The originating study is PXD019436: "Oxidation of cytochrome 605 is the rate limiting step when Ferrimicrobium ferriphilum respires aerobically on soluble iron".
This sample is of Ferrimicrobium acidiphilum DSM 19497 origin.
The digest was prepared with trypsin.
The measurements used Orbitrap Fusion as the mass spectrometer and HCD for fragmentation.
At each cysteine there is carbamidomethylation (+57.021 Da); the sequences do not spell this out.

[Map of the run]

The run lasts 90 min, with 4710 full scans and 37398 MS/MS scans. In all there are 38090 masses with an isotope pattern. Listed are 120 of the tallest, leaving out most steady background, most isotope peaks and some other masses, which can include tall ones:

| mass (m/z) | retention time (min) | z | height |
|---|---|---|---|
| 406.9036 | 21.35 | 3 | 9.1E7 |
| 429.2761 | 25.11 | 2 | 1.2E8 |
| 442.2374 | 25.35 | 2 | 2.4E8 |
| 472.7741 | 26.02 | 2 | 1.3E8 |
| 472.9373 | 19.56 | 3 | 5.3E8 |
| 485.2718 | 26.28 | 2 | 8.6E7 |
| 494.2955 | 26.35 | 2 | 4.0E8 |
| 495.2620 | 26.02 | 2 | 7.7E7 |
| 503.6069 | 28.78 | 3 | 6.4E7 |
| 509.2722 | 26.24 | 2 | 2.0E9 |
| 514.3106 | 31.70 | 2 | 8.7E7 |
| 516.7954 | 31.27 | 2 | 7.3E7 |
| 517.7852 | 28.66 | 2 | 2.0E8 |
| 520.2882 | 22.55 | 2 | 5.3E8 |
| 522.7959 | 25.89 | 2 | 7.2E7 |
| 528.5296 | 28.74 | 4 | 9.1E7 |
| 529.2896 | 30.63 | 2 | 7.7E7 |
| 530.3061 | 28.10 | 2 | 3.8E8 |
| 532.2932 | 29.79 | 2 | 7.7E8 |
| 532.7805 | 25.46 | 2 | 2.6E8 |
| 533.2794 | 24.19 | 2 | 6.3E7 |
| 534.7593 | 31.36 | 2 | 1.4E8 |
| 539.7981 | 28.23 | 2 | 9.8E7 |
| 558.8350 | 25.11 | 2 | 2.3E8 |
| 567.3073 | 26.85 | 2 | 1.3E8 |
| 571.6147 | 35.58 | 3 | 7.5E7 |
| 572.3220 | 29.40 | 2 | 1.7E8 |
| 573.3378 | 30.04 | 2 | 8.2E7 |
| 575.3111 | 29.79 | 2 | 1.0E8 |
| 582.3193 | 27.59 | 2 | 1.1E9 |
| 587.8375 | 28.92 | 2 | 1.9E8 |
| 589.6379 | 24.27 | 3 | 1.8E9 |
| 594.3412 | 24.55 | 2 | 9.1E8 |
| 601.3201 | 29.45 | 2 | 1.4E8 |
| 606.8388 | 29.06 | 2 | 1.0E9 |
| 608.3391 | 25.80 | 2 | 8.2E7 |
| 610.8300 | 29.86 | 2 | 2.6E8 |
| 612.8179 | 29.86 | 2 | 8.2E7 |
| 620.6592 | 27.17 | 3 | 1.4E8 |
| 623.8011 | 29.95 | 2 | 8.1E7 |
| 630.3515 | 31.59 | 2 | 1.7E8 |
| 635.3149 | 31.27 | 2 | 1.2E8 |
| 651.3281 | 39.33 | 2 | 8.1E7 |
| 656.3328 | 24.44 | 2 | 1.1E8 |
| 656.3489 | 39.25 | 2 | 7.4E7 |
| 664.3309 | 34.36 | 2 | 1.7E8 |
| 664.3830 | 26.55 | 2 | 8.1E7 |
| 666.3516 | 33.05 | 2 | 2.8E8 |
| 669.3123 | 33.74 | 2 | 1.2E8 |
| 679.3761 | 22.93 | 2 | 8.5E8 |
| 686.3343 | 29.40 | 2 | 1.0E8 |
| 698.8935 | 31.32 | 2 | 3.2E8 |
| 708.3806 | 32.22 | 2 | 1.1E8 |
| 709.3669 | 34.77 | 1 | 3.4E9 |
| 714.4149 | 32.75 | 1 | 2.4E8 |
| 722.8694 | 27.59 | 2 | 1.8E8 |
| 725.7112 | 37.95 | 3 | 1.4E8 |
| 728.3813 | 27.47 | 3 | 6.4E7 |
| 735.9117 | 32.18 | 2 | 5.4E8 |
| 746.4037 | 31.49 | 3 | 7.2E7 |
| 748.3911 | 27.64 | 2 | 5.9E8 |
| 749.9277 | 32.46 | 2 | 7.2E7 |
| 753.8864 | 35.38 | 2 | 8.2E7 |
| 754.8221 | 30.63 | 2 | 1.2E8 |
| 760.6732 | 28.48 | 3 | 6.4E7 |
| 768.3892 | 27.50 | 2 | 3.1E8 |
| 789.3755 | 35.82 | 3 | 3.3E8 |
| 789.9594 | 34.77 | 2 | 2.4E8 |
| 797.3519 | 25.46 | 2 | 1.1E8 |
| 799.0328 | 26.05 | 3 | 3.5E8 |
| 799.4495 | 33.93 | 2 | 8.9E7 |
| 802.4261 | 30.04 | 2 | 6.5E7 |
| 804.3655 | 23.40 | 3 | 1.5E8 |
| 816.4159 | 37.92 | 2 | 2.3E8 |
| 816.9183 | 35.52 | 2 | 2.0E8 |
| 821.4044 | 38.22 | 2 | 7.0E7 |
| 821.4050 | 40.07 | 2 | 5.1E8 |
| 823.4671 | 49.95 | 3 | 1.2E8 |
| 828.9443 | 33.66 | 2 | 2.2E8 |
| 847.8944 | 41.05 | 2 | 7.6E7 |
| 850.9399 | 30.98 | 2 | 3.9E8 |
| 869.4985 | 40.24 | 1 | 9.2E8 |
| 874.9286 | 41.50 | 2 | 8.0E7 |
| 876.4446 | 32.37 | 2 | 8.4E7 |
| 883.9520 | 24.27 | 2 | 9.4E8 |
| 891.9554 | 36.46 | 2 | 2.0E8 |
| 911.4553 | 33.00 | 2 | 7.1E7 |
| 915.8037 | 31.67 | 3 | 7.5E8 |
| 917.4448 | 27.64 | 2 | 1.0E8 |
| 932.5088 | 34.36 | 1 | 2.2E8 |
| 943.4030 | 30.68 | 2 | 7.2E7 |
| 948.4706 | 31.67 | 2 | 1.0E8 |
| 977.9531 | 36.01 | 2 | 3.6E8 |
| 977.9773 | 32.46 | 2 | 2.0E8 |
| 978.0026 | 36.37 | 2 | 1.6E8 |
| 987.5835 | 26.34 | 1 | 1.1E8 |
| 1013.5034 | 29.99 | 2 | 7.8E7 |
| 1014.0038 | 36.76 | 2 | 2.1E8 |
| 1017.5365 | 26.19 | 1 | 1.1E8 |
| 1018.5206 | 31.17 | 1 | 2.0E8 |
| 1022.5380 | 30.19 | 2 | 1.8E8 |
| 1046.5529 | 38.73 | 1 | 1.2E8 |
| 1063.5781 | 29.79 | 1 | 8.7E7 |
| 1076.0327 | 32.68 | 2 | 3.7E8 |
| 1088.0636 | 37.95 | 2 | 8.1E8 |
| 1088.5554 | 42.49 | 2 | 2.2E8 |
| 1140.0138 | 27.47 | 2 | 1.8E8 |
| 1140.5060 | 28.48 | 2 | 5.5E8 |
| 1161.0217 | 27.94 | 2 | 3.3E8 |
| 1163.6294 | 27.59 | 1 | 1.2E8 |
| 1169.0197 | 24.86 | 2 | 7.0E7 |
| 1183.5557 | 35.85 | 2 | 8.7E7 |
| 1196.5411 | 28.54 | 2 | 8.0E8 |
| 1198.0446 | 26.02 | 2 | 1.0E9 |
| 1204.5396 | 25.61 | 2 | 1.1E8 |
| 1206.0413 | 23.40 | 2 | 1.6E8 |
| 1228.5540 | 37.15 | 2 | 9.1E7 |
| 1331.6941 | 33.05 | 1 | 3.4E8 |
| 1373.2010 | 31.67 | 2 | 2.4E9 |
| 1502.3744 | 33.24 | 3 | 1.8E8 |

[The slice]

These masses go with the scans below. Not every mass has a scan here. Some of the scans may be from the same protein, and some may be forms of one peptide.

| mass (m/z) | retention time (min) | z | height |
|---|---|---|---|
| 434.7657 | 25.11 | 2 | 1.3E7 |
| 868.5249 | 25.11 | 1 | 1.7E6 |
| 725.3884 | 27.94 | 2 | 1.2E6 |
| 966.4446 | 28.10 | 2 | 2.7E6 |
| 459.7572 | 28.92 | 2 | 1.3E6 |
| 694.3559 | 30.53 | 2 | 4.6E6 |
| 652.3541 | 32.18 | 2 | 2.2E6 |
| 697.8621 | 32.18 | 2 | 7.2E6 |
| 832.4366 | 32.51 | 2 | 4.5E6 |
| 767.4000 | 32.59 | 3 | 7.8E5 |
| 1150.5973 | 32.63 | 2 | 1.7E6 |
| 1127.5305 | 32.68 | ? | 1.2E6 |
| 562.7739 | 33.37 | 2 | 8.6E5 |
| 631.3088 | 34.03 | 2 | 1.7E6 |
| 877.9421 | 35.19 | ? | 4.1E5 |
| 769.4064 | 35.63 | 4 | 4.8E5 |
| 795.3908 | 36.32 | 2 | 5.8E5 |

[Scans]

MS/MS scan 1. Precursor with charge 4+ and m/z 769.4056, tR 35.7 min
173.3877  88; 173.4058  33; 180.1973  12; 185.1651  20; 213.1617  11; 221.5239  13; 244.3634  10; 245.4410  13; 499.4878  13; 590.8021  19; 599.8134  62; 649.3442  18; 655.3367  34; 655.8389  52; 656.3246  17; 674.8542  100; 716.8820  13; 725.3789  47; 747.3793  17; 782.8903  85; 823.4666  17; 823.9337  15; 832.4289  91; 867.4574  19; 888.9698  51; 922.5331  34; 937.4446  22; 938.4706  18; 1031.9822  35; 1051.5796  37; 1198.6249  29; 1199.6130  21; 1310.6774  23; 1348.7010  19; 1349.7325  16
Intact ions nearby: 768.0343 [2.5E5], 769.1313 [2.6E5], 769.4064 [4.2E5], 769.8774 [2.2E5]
Peak labels:
867.4574 y8
1348.7010 y13
674.8542 y13²⁺
725.3789 y14²⁺
782.8903 y15²⁺
832.4289 y16²⁺
888.9698 y17²⁺
213.1617 b2
823.4666 b7
922.5331 b8
1051.5796 b9
1198.6249 b10
599.8134 b10²⁺
649.3442 b11²⁺
590.8021 b10-H2O²⁺
185.1651 a2
Proposed peptides: {"VIVREPEVEM(+15.99)VLVDTPGLDVGHDQLAAR with an M+1 precursor": 0.90}

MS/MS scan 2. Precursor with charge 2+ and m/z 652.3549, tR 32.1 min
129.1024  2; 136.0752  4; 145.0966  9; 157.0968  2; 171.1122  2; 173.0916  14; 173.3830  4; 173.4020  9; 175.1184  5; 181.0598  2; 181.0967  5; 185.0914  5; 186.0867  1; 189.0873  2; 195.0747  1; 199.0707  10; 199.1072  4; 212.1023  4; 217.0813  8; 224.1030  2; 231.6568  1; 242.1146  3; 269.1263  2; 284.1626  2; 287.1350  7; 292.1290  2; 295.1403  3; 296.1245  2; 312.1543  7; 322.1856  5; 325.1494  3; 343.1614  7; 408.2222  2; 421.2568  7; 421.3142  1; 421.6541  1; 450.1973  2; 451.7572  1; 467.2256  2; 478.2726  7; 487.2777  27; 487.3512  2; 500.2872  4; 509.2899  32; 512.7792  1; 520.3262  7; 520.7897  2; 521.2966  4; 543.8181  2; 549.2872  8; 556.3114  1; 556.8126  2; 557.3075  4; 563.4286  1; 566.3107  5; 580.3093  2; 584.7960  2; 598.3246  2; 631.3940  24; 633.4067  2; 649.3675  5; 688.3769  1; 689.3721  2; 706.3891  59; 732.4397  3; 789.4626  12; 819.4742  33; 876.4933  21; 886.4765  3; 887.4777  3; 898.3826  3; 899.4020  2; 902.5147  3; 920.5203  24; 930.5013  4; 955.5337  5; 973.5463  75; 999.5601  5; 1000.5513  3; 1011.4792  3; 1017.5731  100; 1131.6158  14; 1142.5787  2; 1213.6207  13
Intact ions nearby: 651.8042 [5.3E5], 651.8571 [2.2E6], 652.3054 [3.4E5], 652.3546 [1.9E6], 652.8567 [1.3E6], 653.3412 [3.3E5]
Peak labels:
175.1184 y1
322.1856 y2
421.2568 y3
520.3262 y4
649.3675 y5
706.3891 y6
819.4742 y7
920.5203 y8
1017.5731 y9
509.2899 y9²⁺
1131.6158 y10
566.3107 y10²⁺
173.0916 b2
287.1350 b3
598.3246 b6
688.3769 y6-H2O
902.5147 y8-H2O
451.7572 y8-H2O²⁺
999.5601 y9-H2O
1000.5513 y9-NH3
500.2872 y9-H2O²⁺
557.3075 y10-H2O²⁺
269.1263 b3-H2O
467.2256 b5-H2O
580.3093 b6-H2O
145.0966 a2
171.1122 int(LG)
181.0967 int(PT-H2O)
186.0867 int(AN)
199.1072 int(PT)
212.1023 int(NP)
Proposed peptides: {"TANPTLGEVVFR": 0.99}

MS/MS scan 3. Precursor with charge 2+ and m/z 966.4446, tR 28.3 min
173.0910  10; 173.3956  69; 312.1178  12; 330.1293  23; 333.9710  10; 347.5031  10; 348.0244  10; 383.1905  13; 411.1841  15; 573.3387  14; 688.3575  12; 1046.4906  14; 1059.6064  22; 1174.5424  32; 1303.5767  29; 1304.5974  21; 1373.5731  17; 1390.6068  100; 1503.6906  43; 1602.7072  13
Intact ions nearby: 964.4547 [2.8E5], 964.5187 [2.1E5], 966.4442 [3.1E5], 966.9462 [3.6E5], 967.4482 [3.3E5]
Peak labels:
573.3387 y5
688.3575 y6
1174.5424 y10
1303.5767 y11
1390.6068 y12
1503.6906 y13
330.1293 b3
1373.5731 y12-NH3
312.1178 b3-H2O
411.1841 b4-H2O
173.0910 a2
Proposed peptides: {"EAEVLSEENQDDGIEVR": 0.90}

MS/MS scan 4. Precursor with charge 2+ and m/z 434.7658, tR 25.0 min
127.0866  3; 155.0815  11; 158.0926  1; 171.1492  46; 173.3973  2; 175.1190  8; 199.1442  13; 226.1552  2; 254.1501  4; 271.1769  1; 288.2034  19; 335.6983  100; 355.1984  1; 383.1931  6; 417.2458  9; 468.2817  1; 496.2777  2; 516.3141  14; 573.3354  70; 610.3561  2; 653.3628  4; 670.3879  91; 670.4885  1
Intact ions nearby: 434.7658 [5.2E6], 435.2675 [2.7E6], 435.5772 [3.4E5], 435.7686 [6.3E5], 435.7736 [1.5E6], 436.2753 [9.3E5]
Peak labels:
175.1190 y1
288.2034 y2
417.2458 y3
516.3141 y4
573.3354 y5
670.3879 y6
335.6983 y6²⁺
199.1442 b2
158.0926 y1-NH3
271.1769 y2-NH3
653.3628 y6-NH3
171.1492 a2
127.0866 int(PG-CO)
155.0815 int(PG)
254.1501 int(VPG)
383.1931 int(PGVE)
496.2777 int(PGVEL)
Proposed peptides: {"VVPGVELR": 0.99}

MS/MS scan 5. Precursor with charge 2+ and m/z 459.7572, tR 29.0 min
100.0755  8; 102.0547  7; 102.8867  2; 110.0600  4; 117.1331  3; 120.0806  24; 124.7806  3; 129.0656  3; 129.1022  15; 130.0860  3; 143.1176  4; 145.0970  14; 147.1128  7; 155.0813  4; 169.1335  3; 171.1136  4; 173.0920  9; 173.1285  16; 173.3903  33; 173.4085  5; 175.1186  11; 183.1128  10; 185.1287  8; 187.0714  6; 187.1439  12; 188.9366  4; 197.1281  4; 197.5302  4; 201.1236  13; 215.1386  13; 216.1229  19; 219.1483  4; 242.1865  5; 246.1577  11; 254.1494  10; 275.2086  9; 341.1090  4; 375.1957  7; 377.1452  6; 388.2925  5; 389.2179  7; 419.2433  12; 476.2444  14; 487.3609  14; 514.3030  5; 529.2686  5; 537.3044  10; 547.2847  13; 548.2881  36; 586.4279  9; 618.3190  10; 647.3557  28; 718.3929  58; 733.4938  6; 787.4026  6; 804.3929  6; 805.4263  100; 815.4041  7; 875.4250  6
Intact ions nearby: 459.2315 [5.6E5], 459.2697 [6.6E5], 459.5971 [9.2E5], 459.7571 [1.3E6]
Peak labels:
175.1186 y1
419.2433 y3
548.2881 y4
647.3557 y5
718.3929 y6
805.4263 y7
201.1236 b2
183.1128 b2-H2O
254.1494 b3-H2O
173.1285 a2
143.1176 int(AV-CO)
171.1136 int(AV)
102.0547 immonium E
Proposed peptides: {"ISAVEMLR": 0.99}

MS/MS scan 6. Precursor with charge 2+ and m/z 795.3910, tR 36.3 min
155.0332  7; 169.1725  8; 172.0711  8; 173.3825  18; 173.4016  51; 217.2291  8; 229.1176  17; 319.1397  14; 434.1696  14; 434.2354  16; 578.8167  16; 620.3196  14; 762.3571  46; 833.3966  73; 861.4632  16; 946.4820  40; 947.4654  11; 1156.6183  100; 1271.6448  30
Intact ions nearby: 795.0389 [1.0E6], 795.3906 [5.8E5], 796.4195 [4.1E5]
Peak labels:
762.3571 y7
833.3966 y8
946.4820 y9
1156.6183 y11
578.8167 y11²⁺
1271.6448 y12
172.0711 b2
319.1397 b3
434.1696 b4
Proposed peptides: {"NGFDPIIAGCEALGR": 0.90}

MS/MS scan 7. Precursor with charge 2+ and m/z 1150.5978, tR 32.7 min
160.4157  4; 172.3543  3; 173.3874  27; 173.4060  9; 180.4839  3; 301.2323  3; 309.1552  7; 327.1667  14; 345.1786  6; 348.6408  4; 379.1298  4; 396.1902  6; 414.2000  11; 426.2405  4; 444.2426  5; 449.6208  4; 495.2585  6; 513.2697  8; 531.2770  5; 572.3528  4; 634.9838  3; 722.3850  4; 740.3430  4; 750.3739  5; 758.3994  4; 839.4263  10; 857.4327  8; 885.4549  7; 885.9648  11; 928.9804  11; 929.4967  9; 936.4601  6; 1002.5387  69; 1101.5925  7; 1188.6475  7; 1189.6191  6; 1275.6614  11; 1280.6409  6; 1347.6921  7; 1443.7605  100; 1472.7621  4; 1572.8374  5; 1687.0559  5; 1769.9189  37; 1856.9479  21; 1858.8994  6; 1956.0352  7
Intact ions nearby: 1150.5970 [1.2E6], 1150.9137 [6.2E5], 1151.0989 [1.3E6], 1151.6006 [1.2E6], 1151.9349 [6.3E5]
Peak labels:
572.3528 y6
1002.5387 y10
1101.5925 y11
1188.6475 y12
1275.6614 y13
1443.7605 y15
722.3850 y15²⁺
1769.9189 y18
885.4549 y18²⁺
1856.9479 y19
928.9804 y19²⁺
1956.0352 y20
345.1786 b4
444.2426 b5
531.2770 b6
857.4327 b9
327.1667 b4-H2O
426.2405 b5-H2O
513.2697 b6-H2O
839.4263 b9-H2O
1280.6409 b14-H2O
414.2000 int(SPTQ)
495.2585 int(PTQPA)
Proposed peptides: {"ASSVVSPTQPASSVPFGEAGAVVR": 0.90}

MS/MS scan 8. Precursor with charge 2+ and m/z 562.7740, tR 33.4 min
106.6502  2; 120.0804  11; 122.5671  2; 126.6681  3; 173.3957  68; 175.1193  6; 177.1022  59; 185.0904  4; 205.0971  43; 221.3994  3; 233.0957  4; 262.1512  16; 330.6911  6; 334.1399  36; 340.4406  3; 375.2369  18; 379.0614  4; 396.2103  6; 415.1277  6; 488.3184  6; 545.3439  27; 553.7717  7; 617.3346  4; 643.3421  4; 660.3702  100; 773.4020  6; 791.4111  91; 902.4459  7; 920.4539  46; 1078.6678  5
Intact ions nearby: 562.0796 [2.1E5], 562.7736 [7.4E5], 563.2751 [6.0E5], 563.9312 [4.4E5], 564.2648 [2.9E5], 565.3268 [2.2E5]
Peak labels:
175.1193 y1
262.1512 y2
375.2369 y3
488.3184 y4
545.3439 y5
660.3702 y6
330.6911 y6²⁺
791.4111 y7
396.2103 y7²⁺
920.4539 y8
205.0971 b2
334.1399 b3
643.3421 y6-NH3
773.4020 y7-H2O
902.4459 y8-H2O
177.1022 a2
553.7717 prec-H2O²⁺
120.0804 immonium F
Proposed peptides: {"GFEMN(+0.98)GLLSR": 0.99}

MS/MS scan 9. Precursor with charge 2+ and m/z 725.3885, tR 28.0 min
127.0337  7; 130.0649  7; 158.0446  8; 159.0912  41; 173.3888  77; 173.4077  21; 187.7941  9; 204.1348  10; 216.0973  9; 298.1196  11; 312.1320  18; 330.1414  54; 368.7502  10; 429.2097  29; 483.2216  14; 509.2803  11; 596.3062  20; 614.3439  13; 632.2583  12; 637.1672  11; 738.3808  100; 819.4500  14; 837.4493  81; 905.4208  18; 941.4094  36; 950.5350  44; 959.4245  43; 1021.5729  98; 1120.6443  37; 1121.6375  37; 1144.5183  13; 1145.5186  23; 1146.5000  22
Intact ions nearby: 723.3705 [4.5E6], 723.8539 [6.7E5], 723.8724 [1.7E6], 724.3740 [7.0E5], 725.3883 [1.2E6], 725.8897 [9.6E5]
Peak labels:
204.1348 y2
738.3808 y7
837.4493 y8
950.5350 y9
1021.5729 y10
1120.6443 y11
330.1414 b3
429.2097 b4
312.1320 b3-H2O
483.2216 b5-NH3
596.3062 b6-NH3
216.0973 int(SQ)
Proposed peptides: {"NSQVALVGYTNVGK": 0.90}

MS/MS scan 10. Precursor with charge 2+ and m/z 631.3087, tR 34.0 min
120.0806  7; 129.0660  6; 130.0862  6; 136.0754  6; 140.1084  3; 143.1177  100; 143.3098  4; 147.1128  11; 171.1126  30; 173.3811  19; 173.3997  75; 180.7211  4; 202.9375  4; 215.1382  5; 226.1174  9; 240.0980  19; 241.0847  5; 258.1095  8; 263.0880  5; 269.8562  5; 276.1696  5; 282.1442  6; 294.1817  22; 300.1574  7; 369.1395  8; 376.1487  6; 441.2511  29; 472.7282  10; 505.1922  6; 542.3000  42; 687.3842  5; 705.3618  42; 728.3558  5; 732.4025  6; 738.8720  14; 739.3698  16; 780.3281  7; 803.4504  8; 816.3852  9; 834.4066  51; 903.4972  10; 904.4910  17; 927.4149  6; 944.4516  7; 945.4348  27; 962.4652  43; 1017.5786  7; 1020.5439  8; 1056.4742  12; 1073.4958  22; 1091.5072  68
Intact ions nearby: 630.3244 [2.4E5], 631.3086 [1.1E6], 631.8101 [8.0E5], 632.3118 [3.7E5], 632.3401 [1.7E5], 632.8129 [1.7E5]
Peak labels:
147.1128 y1
294.1817 y2
441.2511 y3
542.3000 y4
705.3618 y5
834.4066 y6
962.4652 y7
1091.5072 y8
171.1126 b2
300.1574 b3
130.0862 y1-NH3
276.1696 y2-H2O
944.4516 y7-H2O
945.4348 y7-NH3
472.7282 y7-H2O²⁺
1073.4958 y8-H2O
282.1442 b3-H2O
143.1177 a2
240.0980 int(EQ-H2O)
258.1095 int(EQ)
120.0806 immonium F
136.0754 immonium Y
Proposed peptides: {"GIEQEYTFFK": 0.99}

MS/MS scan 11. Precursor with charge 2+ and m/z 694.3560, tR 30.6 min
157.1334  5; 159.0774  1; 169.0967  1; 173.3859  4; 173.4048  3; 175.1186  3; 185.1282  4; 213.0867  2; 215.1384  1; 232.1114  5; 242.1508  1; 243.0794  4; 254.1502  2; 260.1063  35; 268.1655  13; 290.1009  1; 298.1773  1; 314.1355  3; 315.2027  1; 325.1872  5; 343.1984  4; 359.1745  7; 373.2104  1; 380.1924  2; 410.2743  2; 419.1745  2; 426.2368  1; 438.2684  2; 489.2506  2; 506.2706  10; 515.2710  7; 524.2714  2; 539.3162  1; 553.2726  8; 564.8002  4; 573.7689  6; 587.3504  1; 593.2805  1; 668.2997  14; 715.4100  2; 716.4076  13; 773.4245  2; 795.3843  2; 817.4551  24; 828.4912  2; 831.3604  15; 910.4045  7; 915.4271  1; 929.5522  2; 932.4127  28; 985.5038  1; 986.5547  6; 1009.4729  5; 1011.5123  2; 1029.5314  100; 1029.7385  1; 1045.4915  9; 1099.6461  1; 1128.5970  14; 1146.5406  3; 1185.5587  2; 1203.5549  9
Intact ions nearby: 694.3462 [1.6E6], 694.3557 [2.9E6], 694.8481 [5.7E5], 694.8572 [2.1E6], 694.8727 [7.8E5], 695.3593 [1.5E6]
Peak labels:
175.1186 y1
506.2706 y4
716.4076 y6
817.4551 y7
1029.5314 y9
515.2710 y9²⁺
1128.5970 y10
564.8002 y10²⁺
260.1063 b2
359.1745 b3
232.1114 a2
213.0867 int(PD)
314.1355 int(PDT)
524.2714 int(PDTPI)
Proposed peptides: {"VCVPDTPIPYAR": 0.99}

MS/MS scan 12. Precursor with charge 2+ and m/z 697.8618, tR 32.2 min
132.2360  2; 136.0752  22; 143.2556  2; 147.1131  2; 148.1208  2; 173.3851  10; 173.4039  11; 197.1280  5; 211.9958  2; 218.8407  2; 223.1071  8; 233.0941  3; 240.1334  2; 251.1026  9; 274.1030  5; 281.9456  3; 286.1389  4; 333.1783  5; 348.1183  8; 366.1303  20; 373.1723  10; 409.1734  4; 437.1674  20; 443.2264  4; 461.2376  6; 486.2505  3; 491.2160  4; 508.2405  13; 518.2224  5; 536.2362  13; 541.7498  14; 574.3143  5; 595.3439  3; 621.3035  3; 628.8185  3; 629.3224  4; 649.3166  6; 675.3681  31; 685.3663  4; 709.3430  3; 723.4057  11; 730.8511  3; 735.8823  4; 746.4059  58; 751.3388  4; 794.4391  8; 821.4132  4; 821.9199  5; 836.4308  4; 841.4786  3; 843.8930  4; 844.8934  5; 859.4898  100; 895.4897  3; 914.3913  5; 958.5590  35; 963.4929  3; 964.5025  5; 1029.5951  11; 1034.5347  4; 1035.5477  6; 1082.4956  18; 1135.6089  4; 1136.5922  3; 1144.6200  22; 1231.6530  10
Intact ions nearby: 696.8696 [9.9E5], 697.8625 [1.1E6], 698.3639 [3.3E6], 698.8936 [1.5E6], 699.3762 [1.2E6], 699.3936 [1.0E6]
Peak labels:
147.1131 y1
333.1783 y3
461.2376 y4
675.3681 y6
746.4059 y7
859.4898 y8
958.5590 y9
1029.5951 y10
1144.6200 y11
1231.6530 y12
251.1026 b2
366.1303 b3
437.1674 b4
536.2362 b5
649.3166 b6
821.4132 b8
443.2264 y4-H2O
841.4786 y8-H2O
233.0941 b2-H2O
348.1183 b3-H2O
518.2224 b5-H2O
223.1071 a2
409.1734 a4
508.2405 a5
274.1030 int(SDA)
286.1389 int(DAV)
373.1723 int(SDAV)
136.0752 immonium Y
Proposed peptides: {"YSDAVLATLQDAK": 0.99}

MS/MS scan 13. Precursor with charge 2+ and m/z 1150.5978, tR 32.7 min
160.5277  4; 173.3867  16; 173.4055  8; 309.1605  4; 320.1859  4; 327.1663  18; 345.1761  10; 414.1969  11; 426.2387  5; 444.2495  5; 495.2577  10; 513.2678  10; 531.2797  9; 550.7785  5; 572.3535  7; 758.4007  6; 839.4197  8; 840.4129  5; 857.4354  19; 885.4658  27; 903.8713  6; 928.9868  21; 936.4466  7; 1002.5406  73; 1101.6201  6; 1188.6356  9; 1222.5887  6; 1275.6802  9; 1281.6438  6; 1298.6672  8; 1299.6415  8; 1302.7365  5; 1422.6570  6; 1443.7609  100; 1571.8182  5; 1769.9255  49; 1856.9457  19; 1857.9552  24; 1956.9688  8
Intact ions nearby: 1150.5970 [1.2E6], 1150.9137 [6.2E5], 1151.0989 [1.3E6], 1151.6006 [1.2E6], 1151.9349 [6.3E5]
The same precursor as scan 7 and at about the same time. The peaks in common include scan 7's y10, y12, y13, y15, y18, y18²⁺, y19 and y19²⁺.
Peak labels:
572.3535 y6
758.4007 y8
1002.5406 y10
1101.6201 y11
1188.6356 y12
1275.6802 y13
1443.7609 y15
1571.8182 y16
1769.9255 y18
885.4658 y18²⁺
1856.9457 y19
928.9868 y19²⁺
345.1761 b4
444.2495 b5
531.2797 b6
857.4354 b9
1298.6672 b14
327.1663 b4-H2O
426.2387 b5-H2O
513.2678 b6-H2O
839.4197 b9-H2O
840.4129 b9-NH3
1281.6438 b14-NH3
414.1969 int(SPTQ)
495.2577 int(PTQPA)
1857.9552 y19 M+1
Proposed peptides: {"ASSVVSPTQPASSVPFGEAGAVVR": 0.90}

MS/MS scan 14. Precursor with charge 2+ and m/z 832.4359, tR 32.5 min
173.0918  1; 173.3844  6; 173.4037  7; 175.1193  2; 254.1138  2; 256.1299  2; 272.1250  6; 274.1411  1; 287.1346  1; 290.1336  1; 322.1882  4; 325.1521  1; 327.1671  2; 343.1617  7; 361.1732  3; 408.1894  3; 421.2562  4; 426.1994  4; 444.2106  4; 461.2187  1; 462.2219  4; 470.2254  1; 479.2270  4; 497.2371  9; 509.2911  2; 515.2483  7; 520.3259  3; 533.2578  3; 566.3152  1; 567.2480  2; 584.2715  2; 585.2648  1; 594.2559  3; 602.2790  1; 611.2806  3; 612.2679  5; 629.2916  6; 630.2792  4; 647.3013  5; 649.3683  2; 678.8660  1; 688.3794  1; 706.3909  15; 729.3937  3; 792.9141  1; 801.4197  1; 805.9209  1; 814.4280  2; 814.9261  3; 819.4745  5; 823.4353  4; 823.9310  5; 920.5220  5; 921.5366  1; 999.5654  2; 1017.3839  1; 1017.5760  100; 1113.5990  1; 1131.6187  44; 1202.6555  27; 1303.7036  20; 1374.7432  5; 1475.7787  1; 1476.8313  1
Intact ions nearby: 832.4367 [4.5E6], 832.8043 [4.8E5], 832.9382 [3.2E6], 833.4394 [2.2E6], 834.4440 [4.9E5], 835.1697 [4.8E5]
Relative to scan 2, this peptide measures about 360.16 Da heavier. Recurring here: scan 2's y5, y6, y7, y8, y9, y9²⁺, y10 and y10²⁺. Moved by the same mass: that scan's b2 to 533.2578 (b6 here), b3 to 647.3013 (b7 here).
Peak labels:
175.1193 y1
322.1882 y2
421.2562 y3
520.3259 y4
649.3683 y5
706.3909 y6
819.4745 y7
920.5220 y8
1017.5760 y9
509.2911 y9²⁺
1131.6187 y10
566.3152 y10²⁺
1202.6555 y11
1303.7036 y12
1374.7432 y13
1475.7787 y14
290.1336 b3
361.1732 b4
462.2219 b5
533.2578 b6
647.3013 b7
688.3794 y6-H2O
999.5654 y9-H2O
1113.5990 y10-H2O
678.8660 y13-H2O²⁺
729.3937 y14-H2O²⁺
272.1250 b3-H2O
343.1617 b4-H2O
444.2106 b5-H2O
515.2483 b6-H2O
629.2916 b7-H2O
630.2792 b7-NH3
823.4353 prec-H2O²⁺
823.9310 prec-NH3²⁺
173.0918 int(TA)
256.1299 int(TTA-H2O)
274.1411 int(TTA)
287.1346 int(TAN)
Proposed peptides: {"STTATANPTLGEVVFR": 0.99}

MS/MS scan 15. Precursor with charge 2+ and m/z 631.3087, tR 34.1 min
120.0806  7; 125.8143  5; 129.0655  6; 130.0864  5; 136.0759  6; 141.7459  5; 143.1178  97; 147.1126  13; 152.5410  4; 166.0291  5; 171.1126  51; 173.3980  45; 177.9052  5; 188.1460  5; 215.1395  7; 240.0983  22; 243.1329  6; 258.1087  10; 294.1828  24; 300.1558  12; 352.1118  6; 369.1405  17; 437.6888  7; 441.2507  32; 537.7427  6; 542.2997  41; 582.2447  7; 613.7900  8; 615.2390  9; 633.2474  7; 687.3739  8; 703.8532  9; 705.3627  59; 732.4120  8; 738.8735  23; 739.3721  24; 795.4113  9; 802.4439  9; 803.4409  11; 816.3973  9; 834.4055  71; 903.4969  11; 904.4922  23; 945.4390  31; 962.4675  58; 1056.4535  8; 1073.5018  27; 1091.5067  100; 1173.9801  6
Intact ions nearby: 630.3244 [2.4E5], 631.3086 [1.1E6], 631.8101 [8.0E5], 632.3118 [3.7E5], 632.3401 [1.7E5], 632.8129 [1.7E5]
The same precursor as scan 10 and at about the same time. Recurring here: scan 10's y1, y2, y3, y4, y5, y6, y7 and y8.
Peak labels:
147.1126 y1
294.1828 y2
441.2507 y3
542.2997 y4
705.3627 y5
834.4055 y6
962.4675 y7
1091.5067 y8
171.1126 b2
300.1558 b3
130.0864 y1-NH3
816.3973 y6-H2O
945.4390 y7-NH3
1073.5018 y8-H2O
537.7427 y8-NH3²⁺
143.1178 a2
215.1395 int(IE-CO)
240.0983 int(EQ-H2O)
243.1329 int(IE)
258.1087 int(EQ)
120.0806 immonium F
136.0759 immonium Y
Proposed peptides: {"GIEQEYTFFK": 0.99}

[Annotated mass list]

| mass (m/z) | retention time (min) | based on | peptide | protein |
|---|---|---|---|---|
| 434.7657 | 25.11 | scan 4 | VVPGVELR | Long-chain-fatty-acid--CoA ligase (A0A0D8FRX7) |
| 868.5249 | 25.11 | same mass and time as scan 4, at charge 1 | VVPGVELR | Long-chain-fatty-acid--CoA ligase (A0A0D8FRX7) |
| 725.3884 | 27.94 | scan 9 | NSQVALVGYTNVGK | hflX |
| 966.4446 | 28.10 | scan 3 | EAEVLSEENQDDGIEVR | hflX |
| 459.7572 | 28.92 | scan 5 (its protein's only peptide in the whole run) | ISAVEMLR | pchA (rests on one peptide) |
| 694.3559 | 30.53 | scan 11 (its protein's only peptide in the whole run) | VCVPDTPIPYAR | acoB (rests on one peptide) |
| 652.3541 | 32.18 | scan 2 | TANPTLGEVVFR | HicB-like antitoxin of toxin-antitoxin system domain-containing protein (A0A0D8FUV5) |
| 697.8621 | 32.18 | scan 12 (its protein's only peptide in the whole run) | YSDAVLATLQDAK | purN (rests on one peptide) |
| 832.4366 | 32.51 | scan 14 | STTATANPTLGEVVFR | HicB-like antitoxin of toxin-antitoxin system domain-containing protein (A0A0D8FUV5) |
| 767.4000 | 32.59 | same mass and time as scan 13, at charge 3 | ASSVVSPTQPASSVPFGEAGAVVR | Uncharacterized protein (A0A0D8FWI0) |
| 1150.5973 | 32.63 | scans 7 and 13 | ASSVVSPTQPASSVPFGEAGAVVR | Uncharacterized protein (A0A0D8FWI0) |
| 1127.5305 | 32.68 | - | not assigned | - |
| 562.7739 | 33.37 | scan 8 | GFEMN(+0.98)GLLSR | Uncharacterized protein (A0A0D8FWI0) |
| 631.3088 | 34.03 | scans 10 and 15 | GIEQEYTFFK | glnII |
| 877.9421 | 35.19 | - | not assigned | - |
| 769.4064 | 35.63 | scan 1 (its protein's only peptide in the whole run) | VIVREPEVEM(+15.99)VLVDTPGLDVGHDQLAAR with an M+1 precursor | era (rests on one peptide) |
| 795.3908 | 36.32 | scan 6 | NGFDPIIAGCEALGR | glnII |

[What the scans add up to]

- Scans 2 and 14: 2 peptides of HicB-like antitoxin of toxin-antitoxin system domain-containing protein (FEAC_13930, A0A0D8FUV5). These scans cover residues 175-190 of its 355 residues.
- Scans 3 and 9: 2 peptides of GTPase HflX (hflX, A0A0D8FWB6). These scans cover residues 201-214 and 382-398 of its 429 residues.
- Scans 6, 10 and 15: 2 peptides of Glutamine synthetase (glnII, A0A0D8FUH5). These scans cover residues 107-116 and 237-251 of its 347 residues.
- Scans 7, 8 and 13: 2 peptides of Uncharacterized protein (FEAC_16970, A0A0D8FWI0). These scans cover residues 132-155 and 196-205 of its 369 residues.